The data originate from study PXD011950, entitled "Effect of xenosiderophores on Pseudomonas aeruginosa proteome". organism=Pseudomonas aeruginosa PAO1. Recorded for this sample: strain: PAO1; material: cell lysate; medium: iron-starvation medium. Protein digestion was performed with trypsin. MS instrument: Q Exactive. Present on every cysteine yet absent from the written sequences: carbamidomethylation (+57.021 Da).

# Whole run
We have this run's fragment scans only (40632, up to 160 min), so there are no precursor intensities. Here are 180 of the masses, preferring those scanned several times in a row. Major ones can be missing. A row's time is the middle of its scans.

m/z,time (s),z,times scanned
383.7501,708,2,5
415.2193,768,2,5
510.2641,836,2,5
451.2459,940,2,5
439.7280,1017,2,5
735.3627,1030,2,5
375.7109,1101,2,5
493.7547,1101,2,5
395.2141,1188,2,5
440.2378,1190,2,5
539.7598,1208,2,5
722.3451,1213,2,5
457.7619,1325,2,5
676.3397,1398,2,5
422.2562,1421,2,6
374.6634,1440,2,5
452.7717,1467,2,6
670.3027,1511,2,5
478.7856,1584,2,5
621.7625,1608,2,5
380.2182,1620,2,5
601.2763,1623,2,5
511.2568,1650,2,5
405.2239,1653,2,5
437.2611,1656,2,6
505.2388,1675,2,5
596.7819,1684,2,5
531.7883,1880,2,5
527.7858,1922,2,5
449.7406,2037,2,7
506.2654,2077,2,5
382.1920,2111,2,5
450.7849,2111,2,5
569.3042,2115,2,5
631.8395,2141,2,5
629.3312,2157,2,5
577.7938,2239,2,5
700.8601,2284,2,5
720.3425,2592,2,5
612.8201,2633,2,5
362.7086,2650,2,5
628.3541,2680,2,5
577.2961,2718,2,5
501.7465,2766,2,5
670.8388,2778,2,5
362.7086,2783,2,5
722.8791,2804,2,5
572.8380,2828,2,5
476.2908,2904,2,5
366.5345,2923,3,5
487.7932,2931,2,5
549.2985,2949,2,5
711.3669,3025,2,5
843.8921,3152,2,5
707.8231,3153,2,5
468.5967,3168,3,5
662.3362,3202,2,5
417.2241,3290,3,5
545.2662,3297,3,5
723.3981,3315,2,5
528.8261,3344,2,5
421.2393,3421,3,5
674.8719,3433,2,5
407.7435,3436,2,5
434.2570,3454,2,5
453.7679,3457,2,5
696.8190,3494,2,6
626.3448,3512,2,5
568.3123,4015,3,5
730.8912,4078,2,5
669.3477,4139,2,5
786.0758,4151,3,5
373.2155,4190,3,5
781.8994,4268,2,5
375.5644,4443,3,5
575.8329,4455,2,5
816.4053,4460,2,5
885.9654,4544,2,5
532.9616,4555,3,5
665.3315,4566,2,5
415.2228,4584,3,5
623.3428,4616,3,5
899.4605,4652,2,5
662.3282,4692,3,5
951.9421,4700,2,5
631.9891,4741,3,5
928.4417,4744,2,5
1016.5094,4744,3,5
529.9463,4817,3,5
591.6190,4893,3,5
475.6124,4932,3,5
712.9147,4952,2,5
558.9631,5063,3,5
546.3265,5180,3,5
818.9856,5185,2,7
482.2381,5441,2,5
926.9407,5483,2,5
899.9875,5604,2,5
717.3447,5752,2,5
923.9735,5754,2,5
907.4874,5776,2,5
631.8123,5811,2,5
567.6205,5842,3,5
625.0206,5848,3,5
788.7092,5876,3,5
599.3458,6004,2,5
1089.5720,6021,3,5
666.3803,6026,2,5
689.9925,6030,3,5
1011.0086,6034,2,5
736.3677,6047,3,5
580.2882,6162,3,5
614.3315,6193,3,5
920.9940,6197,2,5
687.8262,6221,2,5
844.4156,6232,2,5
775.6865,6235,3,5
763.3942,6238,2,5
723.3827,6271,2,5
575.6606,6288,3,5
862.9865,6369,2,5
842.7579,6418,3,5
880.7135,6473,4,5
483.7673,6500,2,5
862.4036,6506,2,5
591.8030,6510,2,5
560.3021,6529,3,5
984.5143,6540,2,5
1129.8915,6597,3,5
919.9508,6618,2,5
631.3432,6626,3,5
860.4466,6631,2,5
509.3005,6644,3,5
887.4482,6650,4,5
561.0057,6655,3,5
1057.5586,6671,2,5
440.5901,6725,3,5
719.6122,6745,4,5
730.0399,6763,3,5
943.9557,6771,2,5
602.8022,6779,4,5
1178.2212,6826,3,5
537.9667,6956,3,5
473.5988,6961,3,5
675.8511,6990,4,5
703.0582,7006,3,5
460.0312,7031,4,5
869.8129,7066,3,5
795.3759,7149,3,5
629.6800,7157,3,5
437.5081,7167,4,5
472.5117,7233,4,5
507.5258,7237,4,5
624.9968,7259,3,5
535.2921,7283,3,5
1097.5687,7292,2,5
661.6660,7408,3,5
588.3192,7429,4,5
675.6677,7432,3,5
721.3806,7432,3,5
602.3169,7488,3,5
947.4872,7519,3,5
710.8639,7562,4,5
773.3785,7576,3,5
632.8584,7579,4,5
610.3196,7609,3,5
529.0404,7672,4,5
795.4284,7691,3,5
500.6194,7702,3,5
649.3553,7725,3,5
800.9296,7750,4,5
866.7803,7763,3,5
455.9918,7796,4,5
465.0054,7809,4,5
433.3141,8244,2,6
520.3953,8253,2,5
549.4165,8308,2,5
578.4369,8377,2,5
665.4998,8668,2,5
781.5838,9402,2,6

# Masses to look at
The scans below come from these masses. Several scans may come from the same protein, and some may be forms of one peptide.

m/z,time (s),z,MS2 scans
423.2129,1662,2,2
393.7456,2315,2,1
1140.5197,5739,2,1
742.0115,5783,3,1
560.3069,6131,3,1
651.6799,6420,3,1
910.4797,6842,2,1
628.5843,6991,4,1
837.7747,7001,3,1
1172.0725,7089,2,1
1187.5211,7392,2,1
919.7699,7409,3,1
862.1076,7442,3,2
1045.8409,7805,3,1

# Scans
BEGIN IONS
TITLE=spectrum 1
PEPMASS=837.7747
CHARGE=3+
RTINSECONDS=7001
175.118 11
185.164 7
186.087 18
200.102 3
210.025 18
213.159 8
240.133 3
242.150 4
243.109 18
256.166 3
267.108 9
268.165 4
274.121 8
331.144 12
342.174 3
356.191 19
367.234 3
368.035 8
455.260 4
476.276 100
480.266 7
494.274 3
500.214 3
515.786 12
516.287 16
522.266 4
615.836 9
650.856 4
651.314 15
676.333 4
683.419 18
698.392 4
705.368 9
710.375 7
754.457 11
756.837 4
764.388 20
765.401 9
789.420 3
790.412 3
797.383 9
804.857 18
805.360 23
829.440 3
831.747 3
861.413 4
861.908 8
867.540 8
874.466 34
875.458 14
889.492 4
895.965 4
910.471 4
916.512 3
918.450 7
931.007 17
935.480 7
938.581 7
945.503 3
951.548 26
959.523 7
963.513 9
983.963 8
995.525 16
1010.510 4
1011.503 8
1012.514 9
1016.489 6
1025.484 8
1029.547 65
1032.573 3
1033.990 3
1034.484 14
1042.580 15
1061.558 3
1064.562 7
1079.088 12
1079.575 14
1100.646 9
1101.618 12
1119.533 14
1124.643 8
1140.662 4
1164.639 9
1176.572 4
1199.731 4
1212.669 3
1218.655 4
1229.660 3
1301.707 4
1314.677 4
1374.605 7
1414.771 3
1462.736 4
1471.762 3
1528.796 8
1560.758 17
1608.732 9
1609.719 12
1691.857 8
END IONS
Interpreted peaks:
mz,ion
175.118,y1+ +R
698.392,y7+
951.548,y9+ +PR
476.276,y9++
874.466,y16++
931.007,y17++ +L
995.525,y18++ +E
790.412,y21+++ +IEH
256.166,b3+ +AAI
522.266,b5+ +EH
651.314,b6+ +E
764.388,b7+ +L
1061.558,b10+ +PSL
1560.758,b14+
1011.503,b19-NH3++
494.274,a5+
500.214,internal PWTD
Likeliest peptide: AAIEHELPSLPWTDPRPGAQVAR
ID confidence: 90%
Source protein: Probable acyl-CoA dehydrogenase (PA3972, Q9HX44)
Probable co-eluting peptide: NAGLVPAVVYGGDKEPQSVTLELR (3+, m/z 838.12): b2+ 186.087, b3+ 243.109, b4+ 356.191, b5+ 455.260, y9+ 1042.580, y13+ 1471.762, y14+ 1528.796, y15+ 1691.857

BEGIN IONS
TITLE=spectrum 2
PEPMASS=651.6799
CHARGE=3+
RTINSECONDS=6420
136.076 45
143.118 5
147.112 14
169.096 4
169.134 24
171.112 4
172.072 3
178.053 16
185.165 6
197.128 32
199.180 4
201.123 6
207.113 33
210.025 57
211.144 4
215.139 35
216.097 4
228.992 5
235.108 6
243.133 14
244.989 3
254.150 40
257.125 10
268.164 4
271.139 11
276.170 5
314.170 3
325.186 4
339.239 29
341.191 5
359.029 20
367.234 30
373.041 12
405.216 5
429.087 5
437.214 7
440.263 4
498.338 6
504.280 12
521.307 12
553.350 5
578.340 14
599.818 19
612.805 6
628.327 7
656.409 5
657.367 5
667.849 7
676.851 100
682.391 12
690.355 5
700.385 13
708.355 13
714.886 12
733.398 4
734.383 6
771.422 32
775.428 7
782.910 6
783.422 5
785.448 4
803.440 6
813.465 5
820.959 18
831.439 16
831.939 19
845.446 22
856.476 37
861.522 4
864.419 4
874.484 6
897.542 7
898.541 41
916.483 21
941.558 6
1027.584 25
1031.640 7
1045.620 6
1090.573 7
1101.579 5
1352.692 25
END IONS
Interpreted peaks:
mz,ion
147.112,y1+ +K
341.191,y3+ +GH
440.263,y4+ +V
553.350,y5+ +L
682.391,y6+ +E
845.446,y7+ +Y
916.483,y8+ +A
1101.579,y10+ +GQ
599.818,y11++ +P
628.327,y12++ +G
1352.692,y13+ +P
676.851,y13++
733.398,y14++ +I
235.108,b2+ +AY
667.849,y13-H2O++
1090.573,b12-H2O+
207.113,a2+
254.150,internal PVG
257.125,internal GQA
268.164,internal GIP
325.186,internal GIPG
367.234,internal PVGI
437.214,internal PGPGQ
521.307,internal PVGIPG
136.076,Y immonium
Likeliest peptide: AYPVGIPGPGQAYELVGHK
ID confidence: 99%
Source protein: Probable acyl-CoA dehydrogenase (PA3972, Q9HX44)

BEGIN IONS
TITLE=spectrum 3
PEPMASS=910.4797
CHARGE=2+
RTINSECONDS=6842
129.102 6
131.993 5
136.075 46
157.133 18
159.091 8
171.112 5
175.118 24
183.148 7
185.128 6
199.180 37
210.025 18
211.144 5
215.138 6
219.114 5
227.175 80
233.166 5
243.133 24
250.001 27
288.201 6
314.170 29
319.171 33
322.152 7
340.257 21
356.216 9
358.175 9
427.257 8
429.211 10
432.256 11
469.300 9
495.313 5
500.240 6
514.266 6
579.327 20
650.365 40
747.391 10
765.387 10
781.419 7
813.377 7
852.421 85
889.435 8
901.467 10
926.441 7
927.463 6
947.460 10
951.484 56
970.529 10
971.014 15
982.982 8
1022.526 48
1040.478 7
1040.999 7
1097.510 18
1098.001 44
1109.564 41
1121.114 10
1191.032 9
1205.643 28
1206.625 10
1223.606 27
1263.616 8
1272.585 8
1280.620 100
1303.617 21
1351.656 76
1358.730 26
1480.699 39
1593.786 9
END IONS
Interpreted peaks:
mz,ion
175.118,y1+ +R
319.171,y3+ +GS
432.256,y4+ +I
579.327,y5+ +F
650.365,y6+ +A
765.387,y7+ +D
852.421,y8+ +S
951.484,y9+ +V
1022.526,y10+ +A
1109.564,y11+ +S
1223.606,y12+ +N
1280.620,y13+ +G
1351.656,y14+ +A
1480.699,y15+ +E
1593.786,y16+ +L
227.175,b2+ +LL
340.257,b3+ +L
469.300,b4+ +E
199.180,a2+
901.467,p-H2O++
171.112,internal AV
215.138,internal LE-CO
219.114,internal AF
243.133,internal LE
314.170,internal LEA
356.216,internal LLE
427.257,internal LLEA
Likeliest peptide: LLLEAGNSAVSDAFIGSR
ID confidence: 99%
Source protein: Probable acyl-CoA dehydrogenase (PA3972, Q9HX44)

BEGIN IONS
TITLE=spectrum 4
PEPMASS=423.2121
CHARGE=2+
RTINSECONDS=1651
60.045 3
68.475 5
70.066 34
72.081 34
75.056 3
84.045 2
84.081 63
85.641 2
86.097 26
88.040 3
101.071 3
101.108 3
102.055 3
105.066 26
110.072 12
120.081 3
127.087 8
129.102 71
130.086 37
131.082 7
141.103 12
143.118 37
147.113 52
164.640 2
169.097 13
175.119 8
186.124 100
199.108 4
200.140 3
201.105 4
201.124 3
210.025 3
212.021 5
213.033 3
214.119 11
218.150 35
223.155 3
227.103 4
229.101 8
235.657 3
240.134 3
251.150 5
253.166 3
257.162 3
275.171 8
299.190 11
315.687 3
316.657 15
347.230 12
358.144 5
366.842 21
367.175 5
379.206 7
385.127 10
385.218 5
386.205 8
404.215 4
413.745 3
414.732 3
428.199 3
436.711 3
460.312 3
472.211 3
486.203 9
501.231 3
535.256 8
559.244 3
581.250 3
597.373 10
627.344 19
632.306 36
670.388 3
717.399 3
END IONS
Interpreted peaks:
mz,ion
147.113,y1+ +K
275.171,y2+ +Q
404.215,y3+ +E
535.256,y4+ +M
632.306,y5+ +P
316.657,y5++
214.119,b2+ +NV
129.102,y1-H2O+
130.086,y1-NH3+
257.162,y2-H2O+
386.205,y3-H2O+
186.124,a2+
358.144,internal PME
486.203,internal PMEQ
70.066,P immonium
72.081,V immonium
84.045,E-H2O immonium
84.081,K-NH3 immonium
101.071,Q immonium
101.108,K immonium
102.055,E immonium
Likeliest peptide: NVPMEQK
ID confidence: 99%
Source protein: Probable acyl-CoA dehydrogenase (PA3972, Q9HX44)
Probable co-eluting peptide: SCHITVK (2+, m/z 422.72): y3+ 347.230, b3+ 385.127, y4+ 460.312, y5+ 597.373

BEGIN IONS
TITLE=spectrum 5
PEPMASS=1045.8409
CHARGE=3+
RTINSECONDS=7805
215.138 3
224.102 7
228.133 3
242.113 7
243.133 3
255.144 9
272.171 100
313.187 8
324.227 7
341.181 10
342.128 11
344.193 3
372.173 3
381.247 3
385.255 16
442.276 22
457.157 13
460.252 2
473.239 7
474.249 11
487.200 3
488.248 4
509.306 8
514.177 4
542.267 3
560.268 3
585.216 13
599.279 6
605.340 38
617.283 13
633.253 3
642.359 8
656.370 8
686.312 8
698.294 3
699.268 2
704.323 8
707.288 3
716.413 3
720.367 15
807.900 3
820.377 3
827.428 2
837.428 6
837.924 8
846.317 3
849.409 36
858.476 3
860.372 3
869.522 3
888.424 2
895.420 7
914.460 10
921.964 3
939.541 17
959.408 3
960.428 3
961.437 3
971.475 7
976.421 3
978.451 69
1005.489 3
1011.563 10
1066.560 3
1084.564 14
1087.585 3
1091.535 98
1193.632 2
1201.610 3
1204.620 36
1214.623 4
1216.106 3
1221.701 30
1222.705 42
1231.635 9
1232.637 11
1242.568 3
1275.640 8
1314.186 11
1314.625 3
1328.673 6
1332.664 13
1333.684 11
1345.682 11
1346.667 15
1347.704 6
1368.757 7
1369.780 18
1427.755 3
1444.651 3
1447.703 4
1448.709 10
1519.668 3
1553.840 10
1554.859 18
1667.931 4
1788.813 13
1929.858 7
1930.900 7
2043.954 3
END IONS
Interpreted peaks: none
Likeliest peptide: none found

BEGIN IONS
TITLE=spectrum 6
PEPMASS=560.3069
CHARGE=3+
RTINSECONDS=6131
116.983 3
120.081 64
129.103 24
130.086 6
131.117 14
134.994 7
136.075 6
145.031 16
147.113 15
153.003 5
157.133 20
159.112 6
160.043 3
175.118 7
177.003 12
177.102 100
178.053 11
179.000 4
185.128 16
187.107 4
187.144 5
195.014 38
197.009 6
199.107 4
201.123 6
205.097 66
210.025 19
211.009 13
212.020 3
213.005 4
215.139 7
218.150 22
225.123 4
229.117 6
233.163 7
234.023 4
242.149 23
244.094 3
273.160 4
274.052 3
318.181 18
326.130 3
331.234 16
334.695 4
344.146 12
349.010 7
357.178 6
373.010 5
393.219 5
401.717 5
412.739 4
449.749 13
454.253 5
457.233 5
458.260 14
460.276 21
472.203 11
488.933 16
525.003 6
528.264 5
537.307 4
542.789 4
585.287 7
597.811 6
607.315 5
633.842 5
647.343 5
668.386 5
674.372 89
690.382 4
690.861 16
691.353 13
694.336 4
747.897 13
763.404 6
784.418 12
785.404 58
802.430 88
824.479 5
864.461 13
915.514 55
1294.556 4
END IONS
Interpreted peaks:
mz,ion
175.118,y1+ +R
393.219,y3+ +FA
607.315,y5+ +VD
763.404,y7+ +GV
864.461,y8+ +T
597.811,y11++ +SDK
647.343,y12++ +V
690.861,y13++ +S
185.128,b2+ +AL
915.514,b9+
458.260,b9++
449.749,b9-NH3++
157.133,a2+
120.081,F immonium
Likeliest peptide: ALISVSDKTGVVDFAR as its M+1 isotope
ID confidence: 90%
Source protein: Bifunctional purine biosynthesis protein PurH (purH, Q9HUV9)

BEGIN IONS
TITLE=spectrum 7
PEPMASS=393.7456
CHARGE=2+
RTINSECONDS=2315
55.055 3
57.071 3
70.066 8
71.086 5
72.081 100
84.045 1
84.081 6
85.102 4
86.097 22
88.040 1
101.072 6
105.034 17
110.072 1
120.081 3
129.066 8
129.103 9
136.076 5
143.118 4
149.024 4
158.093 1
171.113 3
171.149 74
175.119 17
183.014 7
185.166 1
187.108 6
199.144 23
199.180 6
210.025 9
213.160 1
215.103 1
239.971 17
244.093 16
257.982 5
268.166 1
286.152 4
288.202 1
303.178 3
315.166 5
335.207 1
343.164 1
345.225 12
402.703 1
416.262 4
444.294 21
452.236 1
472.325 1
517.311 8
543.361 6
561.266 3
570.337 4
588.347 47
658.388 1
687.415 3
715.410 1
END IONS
Interpreted peaks:
mz,ion
175.119,y1+ +R
303.178,y2+ +Q
416.262,y3+ +L
517.311,y4+ +T
588.347,y5+ +A
687.415,y6+ +V
199.144,b2+ +VV
158.093,y1-NH3+
286.152,y2-NH3+
570.337,y5-H2O+
335.207,y6-H2O++
171.149,a2+
143.118,internal VA-CO
171.113,internal VA
72.081,V immonium
84.045,Q-NH3 immonium
86.097,L/I immonium
101.072,Q immonium
Likeliest peptide: VVATLQR
ID confidence: 99%
Source protein: Thioesterase domain-containing protein (PA4440, Q9HVX5)
Probable co-eluting peptide: AGDVVAVR (2+, m/z 393.73): b2+ 129.066, b3+ 244.093, b4+ 343.164, y3+ 345.225, y4+ 444.294, y5+ 543.361, y6+ 658.388, y7+ 715.410

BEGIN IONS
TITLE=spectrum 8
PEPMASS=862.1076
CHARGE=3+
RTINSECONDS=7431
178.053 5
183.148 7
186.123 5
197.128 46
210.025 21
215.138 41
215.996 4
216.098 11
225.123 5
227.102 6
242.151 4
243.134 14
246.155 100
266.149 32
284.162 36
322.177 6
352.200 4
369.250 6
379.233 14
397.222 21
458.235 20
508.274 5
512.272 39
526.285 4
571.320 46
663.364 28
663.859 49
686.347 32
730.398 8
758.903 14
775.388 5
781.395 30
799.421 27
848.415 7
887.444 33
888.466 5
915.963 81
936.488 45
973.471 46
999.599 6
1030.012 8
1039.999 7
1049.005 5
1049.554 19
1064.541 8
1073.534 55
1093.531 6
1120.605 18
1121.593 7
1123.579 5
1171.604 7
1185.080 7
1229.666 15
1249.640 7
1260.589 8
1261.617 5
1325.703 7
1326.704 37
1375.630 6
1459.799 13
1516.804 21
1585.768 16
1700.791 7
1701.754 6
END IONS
Interpreted peaks:
mz,ion
246.155,y2+ +AR
458.235,y4+ +PD
571.320,y5+ +L
686.347,y6+ +D
799.421,y7+ +L
936.488,y8+ +H
1049.554,y9+ +L
1120.605,y10+ +A
1249.640,y11+ +E
1459.799,y13+ +PL
730.398,y13++
1516.804,y14+ +G
758.903,y14++
887.444,y16++ +PC
915.963,y17++ +G
973.471,y18++ +D
1030.012,y19++ +I
1073.534,y20++ +S
1171.604,y22++ +PV
781.395,y22+++
243.134,b2+ +EI
526.285,b5+ +PVS
1064.541,y20-H2O++
225.123,b2-H2O+
322.177,b3-H2O+
508.274,b5-H2O+
215.138,a2+
197.128,internal PV
266.149,internal PVS-H2O
284.162,internal PVS
512.272,internal PVSID
Likeliest peptide: EIPVSIDGPCGPLEALHLDLPDAR
ID confidence: 99%
Source protein: Thioesterase domain-containing protein (PA4440, Q9HVX5)

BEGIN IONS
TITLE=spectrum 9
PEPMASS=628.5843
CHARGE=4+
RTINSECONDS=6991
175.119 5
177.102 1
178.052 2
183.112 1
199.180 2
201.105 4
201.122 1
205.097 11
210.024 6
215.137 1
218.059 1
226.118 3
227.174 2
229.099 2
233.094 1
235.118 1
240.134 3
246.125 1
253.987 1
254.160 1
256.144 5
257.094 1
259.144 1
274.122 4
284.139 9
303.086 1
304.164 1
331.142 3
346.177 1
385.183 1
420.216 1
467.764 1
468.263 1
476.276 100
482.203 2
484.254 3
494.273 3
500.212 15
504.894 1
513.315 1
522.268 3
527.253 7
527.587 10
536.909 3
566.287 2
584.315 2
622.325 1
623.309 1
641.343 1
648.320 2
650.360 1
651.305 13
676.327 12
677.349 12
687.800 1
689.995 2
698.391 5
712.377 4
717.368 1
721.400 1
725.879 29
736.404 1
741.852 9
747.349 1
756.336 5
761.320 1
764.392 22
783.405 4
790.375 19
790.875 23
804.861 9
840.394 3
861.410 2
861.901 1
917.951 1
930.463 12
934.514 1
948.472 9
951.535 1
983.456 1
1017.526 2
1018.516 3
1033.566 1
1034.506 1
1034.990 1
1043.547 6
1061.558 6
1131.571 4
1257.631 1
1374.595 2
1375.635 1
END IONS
The same neutral mass as scan 1, at another charge and at about the same time. Shared peaks include that scan's b5+, b6+, b7+, b10+, y1+, y7+, y9+ and y9++.
Interpreted peaks:
mz,ion
175.119,y1+ +R
698.391,y7+
951.535,y9+ +PR
476.276,y9++
584.315,y11++ +TD
677.349,y12++ +W
725.879,y13++ +P
484.254,y13+++
522.268,b5+
651.305,b6+ +E
764.392,b7+ +L
948.472,b9+ +PS
1061.558,b10+ +L
934.514,y9-NH3+
467.764,y9-NH3++
717.368,y13-NH3++
930.463,b9-H2O+
1043.547,b10-H2O+
494.273,a5+
623.309,a6+
1033.566,a10+
183.112,internal SL-H2O
201.122,internal SL
226.118,internal PGA
254.160,internal PR
256.144,internal PW-CO
284.139,internal PW
385.183,internal PWT
500.212,internal PWTD
468.263,y9-NH3++ 13C
Likeliest peptide: AAIEHELPSLPWTDPRPGAQVAR
ID confidence: 90%
Source protein: Probable acyl-CoA dehydrogenase (PA3972, Q9HX44)
Probable co-eluting peptide: LCGLTMLLPHGYEGQGPEHSSAR (4+, m/z 628.30): b2+ 274.122, b3+ 331.142, y4+ 420.216, y8+ 840.394, y13+ 1374.595

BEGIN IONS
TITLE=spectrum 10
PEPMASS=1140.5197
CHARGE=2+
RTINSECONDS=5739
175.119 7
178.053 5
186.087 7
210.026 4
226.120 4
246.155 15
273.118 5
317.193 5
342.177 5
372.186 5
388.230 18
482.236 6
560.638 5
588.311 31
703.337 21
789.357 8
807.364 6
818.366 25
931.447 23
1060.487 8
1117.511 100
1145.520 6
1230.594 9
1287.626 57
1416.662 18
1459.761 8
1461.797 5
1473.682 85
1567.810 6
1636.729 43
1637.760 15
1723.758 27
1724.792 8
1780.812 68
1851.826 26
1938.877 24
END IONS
Interpreted peaks:
mz,ion
175.119,y1+ +R
246.155,y2+ +A
317.193,y3+ +A
388.230,y4+ +A
588.311,y6+ +AE
703.337,y7+ +D
818.366,y8+ +D
931.447,y9+ +I
1060.487,y10+ +E
1117.511,y11+ +G
1230.594,y12+ +I
1287.626,y13+ +G
1416.662,y14+ +E
1473.682,y15+ +G
1636.729,y16+ +Y
1723.758,y17+ +S
1780.812,y18+ +G
1851.826,y19+ +A
1938.877,y20+ +S
342.177,b4+
807.364,b9+
482.236,b6-H2O+
789.357,b9-H2O+
1145.520,b13-H2O+
186.087,internal GQ
273.118,internal GQS
372.186,internal VGQS
Likeliest peptide: GVGQSAGSYGEGIGEIDDAEAAAR
ID confidence: 99%
Source protein: Thioesterase domain-containing protein (PA4440, Q9HVX5)

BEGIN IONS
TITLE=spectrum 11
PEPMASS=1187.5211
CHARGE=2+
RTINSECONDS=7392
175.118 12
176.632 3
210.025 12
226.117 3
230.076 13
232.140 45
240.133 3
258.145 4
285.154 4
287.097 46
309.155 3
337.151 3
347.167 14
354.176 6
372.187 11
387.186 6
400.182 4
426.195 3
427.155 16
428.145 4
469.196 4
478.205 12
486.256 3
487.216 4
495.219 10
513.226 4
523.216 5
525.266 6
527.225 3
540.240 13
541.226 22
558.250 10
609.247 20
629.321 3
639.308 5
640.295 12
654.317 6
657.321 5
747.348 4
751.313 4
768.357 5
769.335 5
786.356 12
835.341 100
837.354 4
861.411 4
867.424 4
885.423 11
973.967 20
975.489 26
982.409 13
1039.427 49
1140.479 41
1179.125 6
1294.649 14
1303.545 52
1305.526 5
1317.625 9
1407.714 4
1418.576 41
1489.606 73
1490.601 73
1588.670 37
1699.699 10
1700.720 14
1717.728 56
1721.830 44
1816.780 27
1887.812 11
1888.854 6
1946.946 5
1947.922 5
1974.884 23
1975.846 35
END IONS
Interpreted peaks:
mz,ion
175.118,y1+ +R
232.140,y2+ +G
347.167,y3+ +D
478.205,y4+ +M
609.247,y5+ +M
835.341,y7+ +PE
982.409,y8+ +F
1039.427,y9+ +G
1140.479,y10+ +T
1303.545,y11+ +Y
1418.576,y12+ +D
1489.606,y13+ +A
1588.670,y14+ +V
1717.728,y15+ +E
1816.780,y16+ +V
1887.812,y17+ +A
230.076,b2+ +DN
287.097,b3+ +G
400.182,b4+ +I
487.216,b5+ +S
558.250,b6+ +A
657.321,b7+ +V
786.356,b8+ +E
885.423,b9+ +V
1699.699,y15-H2O+
540.240,b6-H2O+
541.226,b6-NH3+
639.308,b7-H2O+
640.295,b7-NH3+
768.357,b8-H2O+
769.335,b8-NH3+
867.424,b9-H2O+
372.187,a4+
629.321,a7+
240.133,internal GIS-H2O
258.145,internal GIS
285.154,internal NGI
387.186,internal SAVE
1490.601,y13+ 13C
Likeliest peptide: DNGISAVEVADYTGFPEMMDGR
ID confidence: 99%
Source protein: Bifunctional purine biosynthesis protein PurH (purH, Q9HUV9)

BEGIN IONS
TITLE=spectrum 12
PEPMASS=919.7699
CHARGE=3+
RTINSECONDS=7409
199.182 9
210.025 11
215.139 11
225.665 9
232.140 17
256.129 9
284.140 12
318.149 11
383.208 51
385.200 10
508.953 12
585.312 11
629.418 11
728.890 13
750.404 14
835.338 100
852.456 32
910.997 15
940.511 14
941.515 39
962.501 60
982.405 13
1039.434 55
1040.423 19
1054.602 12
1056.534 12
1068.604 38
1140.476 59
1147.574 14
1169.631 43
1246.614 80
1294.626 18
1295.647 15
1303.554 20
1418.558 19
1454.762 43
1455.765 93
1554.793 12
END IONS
Against scan 11, this peptide measures about 383.26 Da heavier. The peaks in common include scan 11's y2+, y7+, y8+, y9+, y10+, y11+ and y12+. Shifted by that mass: scan 11's b6+ to 941.515 (b9+ here), b8+ to 1169.631 (b11+ here).
Interpreted peaks:
mz,ion
232.140,y2+ +GR
835.338,y7+
982.405,y8+ +F
1039.434,y9+ +G
1140.476,y10+ +T
1303.554,y11+ +Y
1418.558,y12+ +D
941.515,b9+
1169.631,b11+ +VE
585.312,b11++
1454.762,b14+ +VAD
852.456,b8-H2O+
199.182,a2+
Likeliest peptide: LLRDN[+0.9840]GISAVEVADYTGFPEMMDGR
ID confidence: 80%
Source protein: Bifunctional purine biosynthesis protein PurH (purH, Q9HUV9), if the peptide is right

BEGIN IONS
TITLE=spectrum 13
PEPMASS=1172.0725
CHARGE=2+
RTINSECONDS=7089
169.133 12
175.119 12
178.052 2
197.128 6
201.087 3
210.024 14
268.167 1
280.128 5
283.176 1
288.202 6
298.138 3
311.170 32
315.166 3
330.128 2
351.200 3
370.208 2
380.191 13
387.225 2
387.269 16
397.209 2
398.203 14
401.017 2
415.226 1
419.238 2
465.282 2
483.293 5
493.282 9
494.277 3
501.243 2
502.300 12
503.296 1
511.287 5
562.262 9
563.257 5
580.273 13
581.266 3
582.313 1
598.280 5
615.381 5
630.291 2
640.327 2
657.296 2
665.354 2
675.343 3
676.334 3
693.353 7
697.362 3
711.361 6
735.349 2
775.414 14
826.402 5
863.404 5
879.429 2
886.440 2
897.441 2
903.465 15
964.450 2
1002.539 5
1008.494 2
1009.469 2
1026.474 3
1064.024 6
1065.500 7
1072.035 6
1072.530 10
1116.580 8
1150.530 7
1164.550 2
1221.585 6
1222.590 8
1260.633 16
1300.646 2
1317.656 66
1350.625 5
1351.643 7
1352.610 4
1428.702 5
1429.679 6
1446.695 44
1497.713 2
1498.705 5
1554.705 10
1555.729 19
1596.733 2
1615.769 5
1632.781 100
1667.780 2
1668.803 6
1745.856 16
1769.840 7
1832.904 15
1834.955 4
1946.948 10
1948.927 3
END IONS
Interpreted peaks:
mz,ion
175.119,y1+ +R
288.202,y2+ +L
387.269,y3+ +V
502.300,y4+ +D
615.381,y5+ +L
775.414,y6+ +C
903.465,y7+ +Q
1002.539,y8+ +V
1116.580,y9+ +N
1260.633,y11+ +SG
1317.656,y12+ +G
1446.695,y13+ +E
1632.781,y14+ +W
1745.856,y15+ +I
1832.904,y16+ +S
1946.948,y17+ +N
1072.035,y19++ +PV
201.087,b2+ +EA
298.138,b3+ +P
397.209,b4+ +V
598.280,b6+ +NS
711.361,b7+ +I
897.441,b8+ +W
1026.474,b9+ +E
886.440,y7-NH3+
1300.646,y12-NH3+
1428.702,y13-H2O+
1429.679,y13-NH3+
1615.769,y14-NH3+
280.128,b3-H2O+
580.273,b6-H2O+
581.266,b6-NH3+
693.353,b7-H2O+
879.429,b8-H2O+
1008.494,b9-H2O+
1009.469,b9-NH3+
1065.500,b10-H2O+
169.133,internal PV-CO
197.128,internal PV
268.167,internal APV
311.170,internal PVN
315.166,internal NSI
398.203,internal PVNS
501.243,internal NSIW
511.287,internal PVNSI
697.362,internal PVNSIW
1072.530,y19++ 13C
Likeliest peptide: EAPVNSIWEGSGNVQCLDVLR
ID confidence: 99%
Source protein: Probable acyl-CoA dehydrogenase (PA3972, Q9HX44)

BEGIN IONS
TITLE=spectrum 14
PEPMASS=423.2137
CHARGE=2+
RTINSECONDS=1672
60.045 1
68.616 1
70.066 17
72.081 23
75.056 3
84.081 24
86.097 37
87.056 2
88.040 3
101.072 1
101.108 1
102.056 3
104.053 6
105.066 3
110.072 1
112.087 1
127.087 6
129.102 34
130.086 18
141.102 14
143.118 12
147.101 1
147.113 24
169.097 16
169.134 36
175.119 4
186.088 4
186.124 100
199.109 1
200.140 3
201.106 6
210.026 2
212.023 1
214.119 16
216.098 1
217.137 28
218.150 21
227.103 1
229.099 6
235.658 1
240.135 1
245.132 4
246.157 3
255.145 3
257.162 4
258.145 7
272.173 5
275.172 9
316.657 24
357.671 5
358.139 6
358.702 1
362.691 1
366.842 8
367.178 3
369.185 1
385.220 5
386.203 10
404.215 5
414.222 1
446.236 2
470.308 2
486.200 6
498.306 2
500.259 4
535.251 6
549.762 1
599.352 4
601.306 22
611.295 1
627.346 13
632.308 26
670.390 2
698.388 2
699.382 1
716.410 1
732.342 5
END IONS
Same precursor as scan 4 and at about the same time. Shared peaks include scan 4's b2+, y1+, y2+, y3+, y4+, y5+ and y5++.
Interpreted peaks:
mz,ion
147.113,y1+ +K
275.172,y2+ +Q
404.215,y3+ +E
535.251,y4+ +M
632.308,y5+ +P
316.657,y5++
214.119,b2+ +NV
129.102,y1-H2O+
130.086,y1-NH3+
257.162,y2-H2O+
258.145,y2-NH3+
386.203,y3-H2O+
87.056,a1+
186.124,a2+
201.106,internal PM-CO
229.099,internal PM
486.200,internal PMEQ
70.066,P immonium
72.081,V immonium
84.081,K-NH3 immonium
101.072,Q immonium
101.108,K immonium
102.056,E immonium
104.053,M immonium
Likeliest peptide: NVPMEQK
ID confidence: 99%
Source protein: Probable acyl-CoA dehydrogenase (PA3972, Q9HX44)

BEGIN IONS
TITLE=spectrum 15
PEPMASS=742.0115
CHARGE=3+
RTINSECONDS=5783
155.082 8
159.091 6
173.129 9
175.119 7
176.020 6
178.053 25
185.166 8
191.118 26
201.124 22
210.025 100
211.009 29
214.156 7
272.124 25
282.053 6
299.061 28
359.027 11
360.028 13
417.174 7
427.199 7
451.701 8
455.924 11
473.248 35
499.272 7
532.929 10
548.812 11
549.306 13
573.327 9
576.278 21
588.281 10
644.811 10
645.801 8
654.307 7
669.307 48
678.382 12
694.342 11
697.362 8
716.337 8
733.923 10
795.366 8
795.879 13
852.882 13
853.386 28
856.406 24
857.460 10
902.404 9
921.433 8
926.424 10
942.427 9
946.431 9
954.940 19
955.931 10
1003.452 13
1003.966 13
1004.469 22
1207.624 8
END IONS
Interpreted peaks:
mz,ion
175.119,y1+ +R
473.248,y5+
588.281,y6+ +D
716.337,y7+ +Q
853.386,y8+ +H
427.199,y8++
576.278,y11++ +GLQ
644.811,y12++ +H
694.342,y13++ +V
795.366,y15++ +SD
852.882,y16++ +D
926.424,y17++ +F
954.940,y18++ +G
1003.452,y19++ +P
669.307,y19+++
946.431,y18-NH3++
191.118,a2+
417.174,internal PGFD
Likeliest peptide: AFPGFDSDVHGLQHQDGPSGR
ID confidence: 99%
Source protein: Lysine decarboxylase LdcA (ldcA, Q9I2S7)

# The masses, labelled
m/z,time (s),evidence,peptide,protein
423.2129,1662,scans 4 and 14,NVPMEQK,Probable acyl-CoA dehydrogenase (Q9HX44)
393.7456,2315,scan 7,VVATLQR,Thioesterase domain-containing protein (Q9HVX5)
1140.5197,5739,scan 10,GVGQSAGSYGEGIGEIDDAEAAAR,Thioesterase domain-containing protein (Q9HVX5)
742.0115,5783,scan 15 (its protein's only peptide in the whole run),AFPGFDSDVHGLQHQDGPSGR,ldcA (rests on one peptide)
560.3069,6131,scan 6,ALISVSDKTGVVDFAR as its M+1 isotope,purH
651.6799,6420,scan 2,AYPVGIPGPGQAYELVGHK,Probable acyl-CoA dehydrogenase (Q9HX44)
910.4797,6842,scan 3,LLLEAGNSAVSDAFIGSR,Probable acyl-CoA dehydrogenase (Q9HX44)
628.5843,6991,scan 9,AAIEHELPSLPWTDPRPGAQVAR,Probable acyl-CoA dehydrogenase (Q9HX44)
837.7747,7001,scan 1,AAIEHELPSLPWTDPRPGAQVAR,Probable acyl-CoA dehydrogenase (Q9HX44)
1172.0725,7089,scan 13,EAPVNSIWEGSGNVQCLDVLR,Probable acyl-CoA dehydrogenase (Q9HX44)
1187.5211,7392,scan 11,DNGISAVEVADYTGFPEMMDGR,purH
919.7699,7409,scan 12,LLRDN[+0.9840]GISAVEVADYTGFPEMMDGR (uncertain),"purH, if the peptide is right"
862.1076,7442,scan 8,EIPVSIDGPCGPLEALHLDLPDAR,Thioesterase domain-containing protein (Q9HVX5)
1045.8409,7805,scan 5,not assigned,-

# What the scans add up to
- Scans 1, 2, 3, 4, 9, 13 and 14: 5 peptides of Probable acyl-CoA dehydrogenase (PA3972, Q9HX44). These scans cover residues 97-119, 170-176, 201-219, 422-442 and 503-520 of its 549 residues.
- Scans 6 and 11: 2 peptides of Bifunctional purine biosynthesis protein PurH (purH, Q9HUV9). These scans cover residues 13-28 and 49-70 of its 535 residues. Scan 12 may belong here too.
- Scans 7, 8 and 10: 3 peptides of Thioesterase domain-containing protein (PA4440, Q9HVX5). These scans cover residues 5-28, 48-54 and 70-93 of its 209 residues.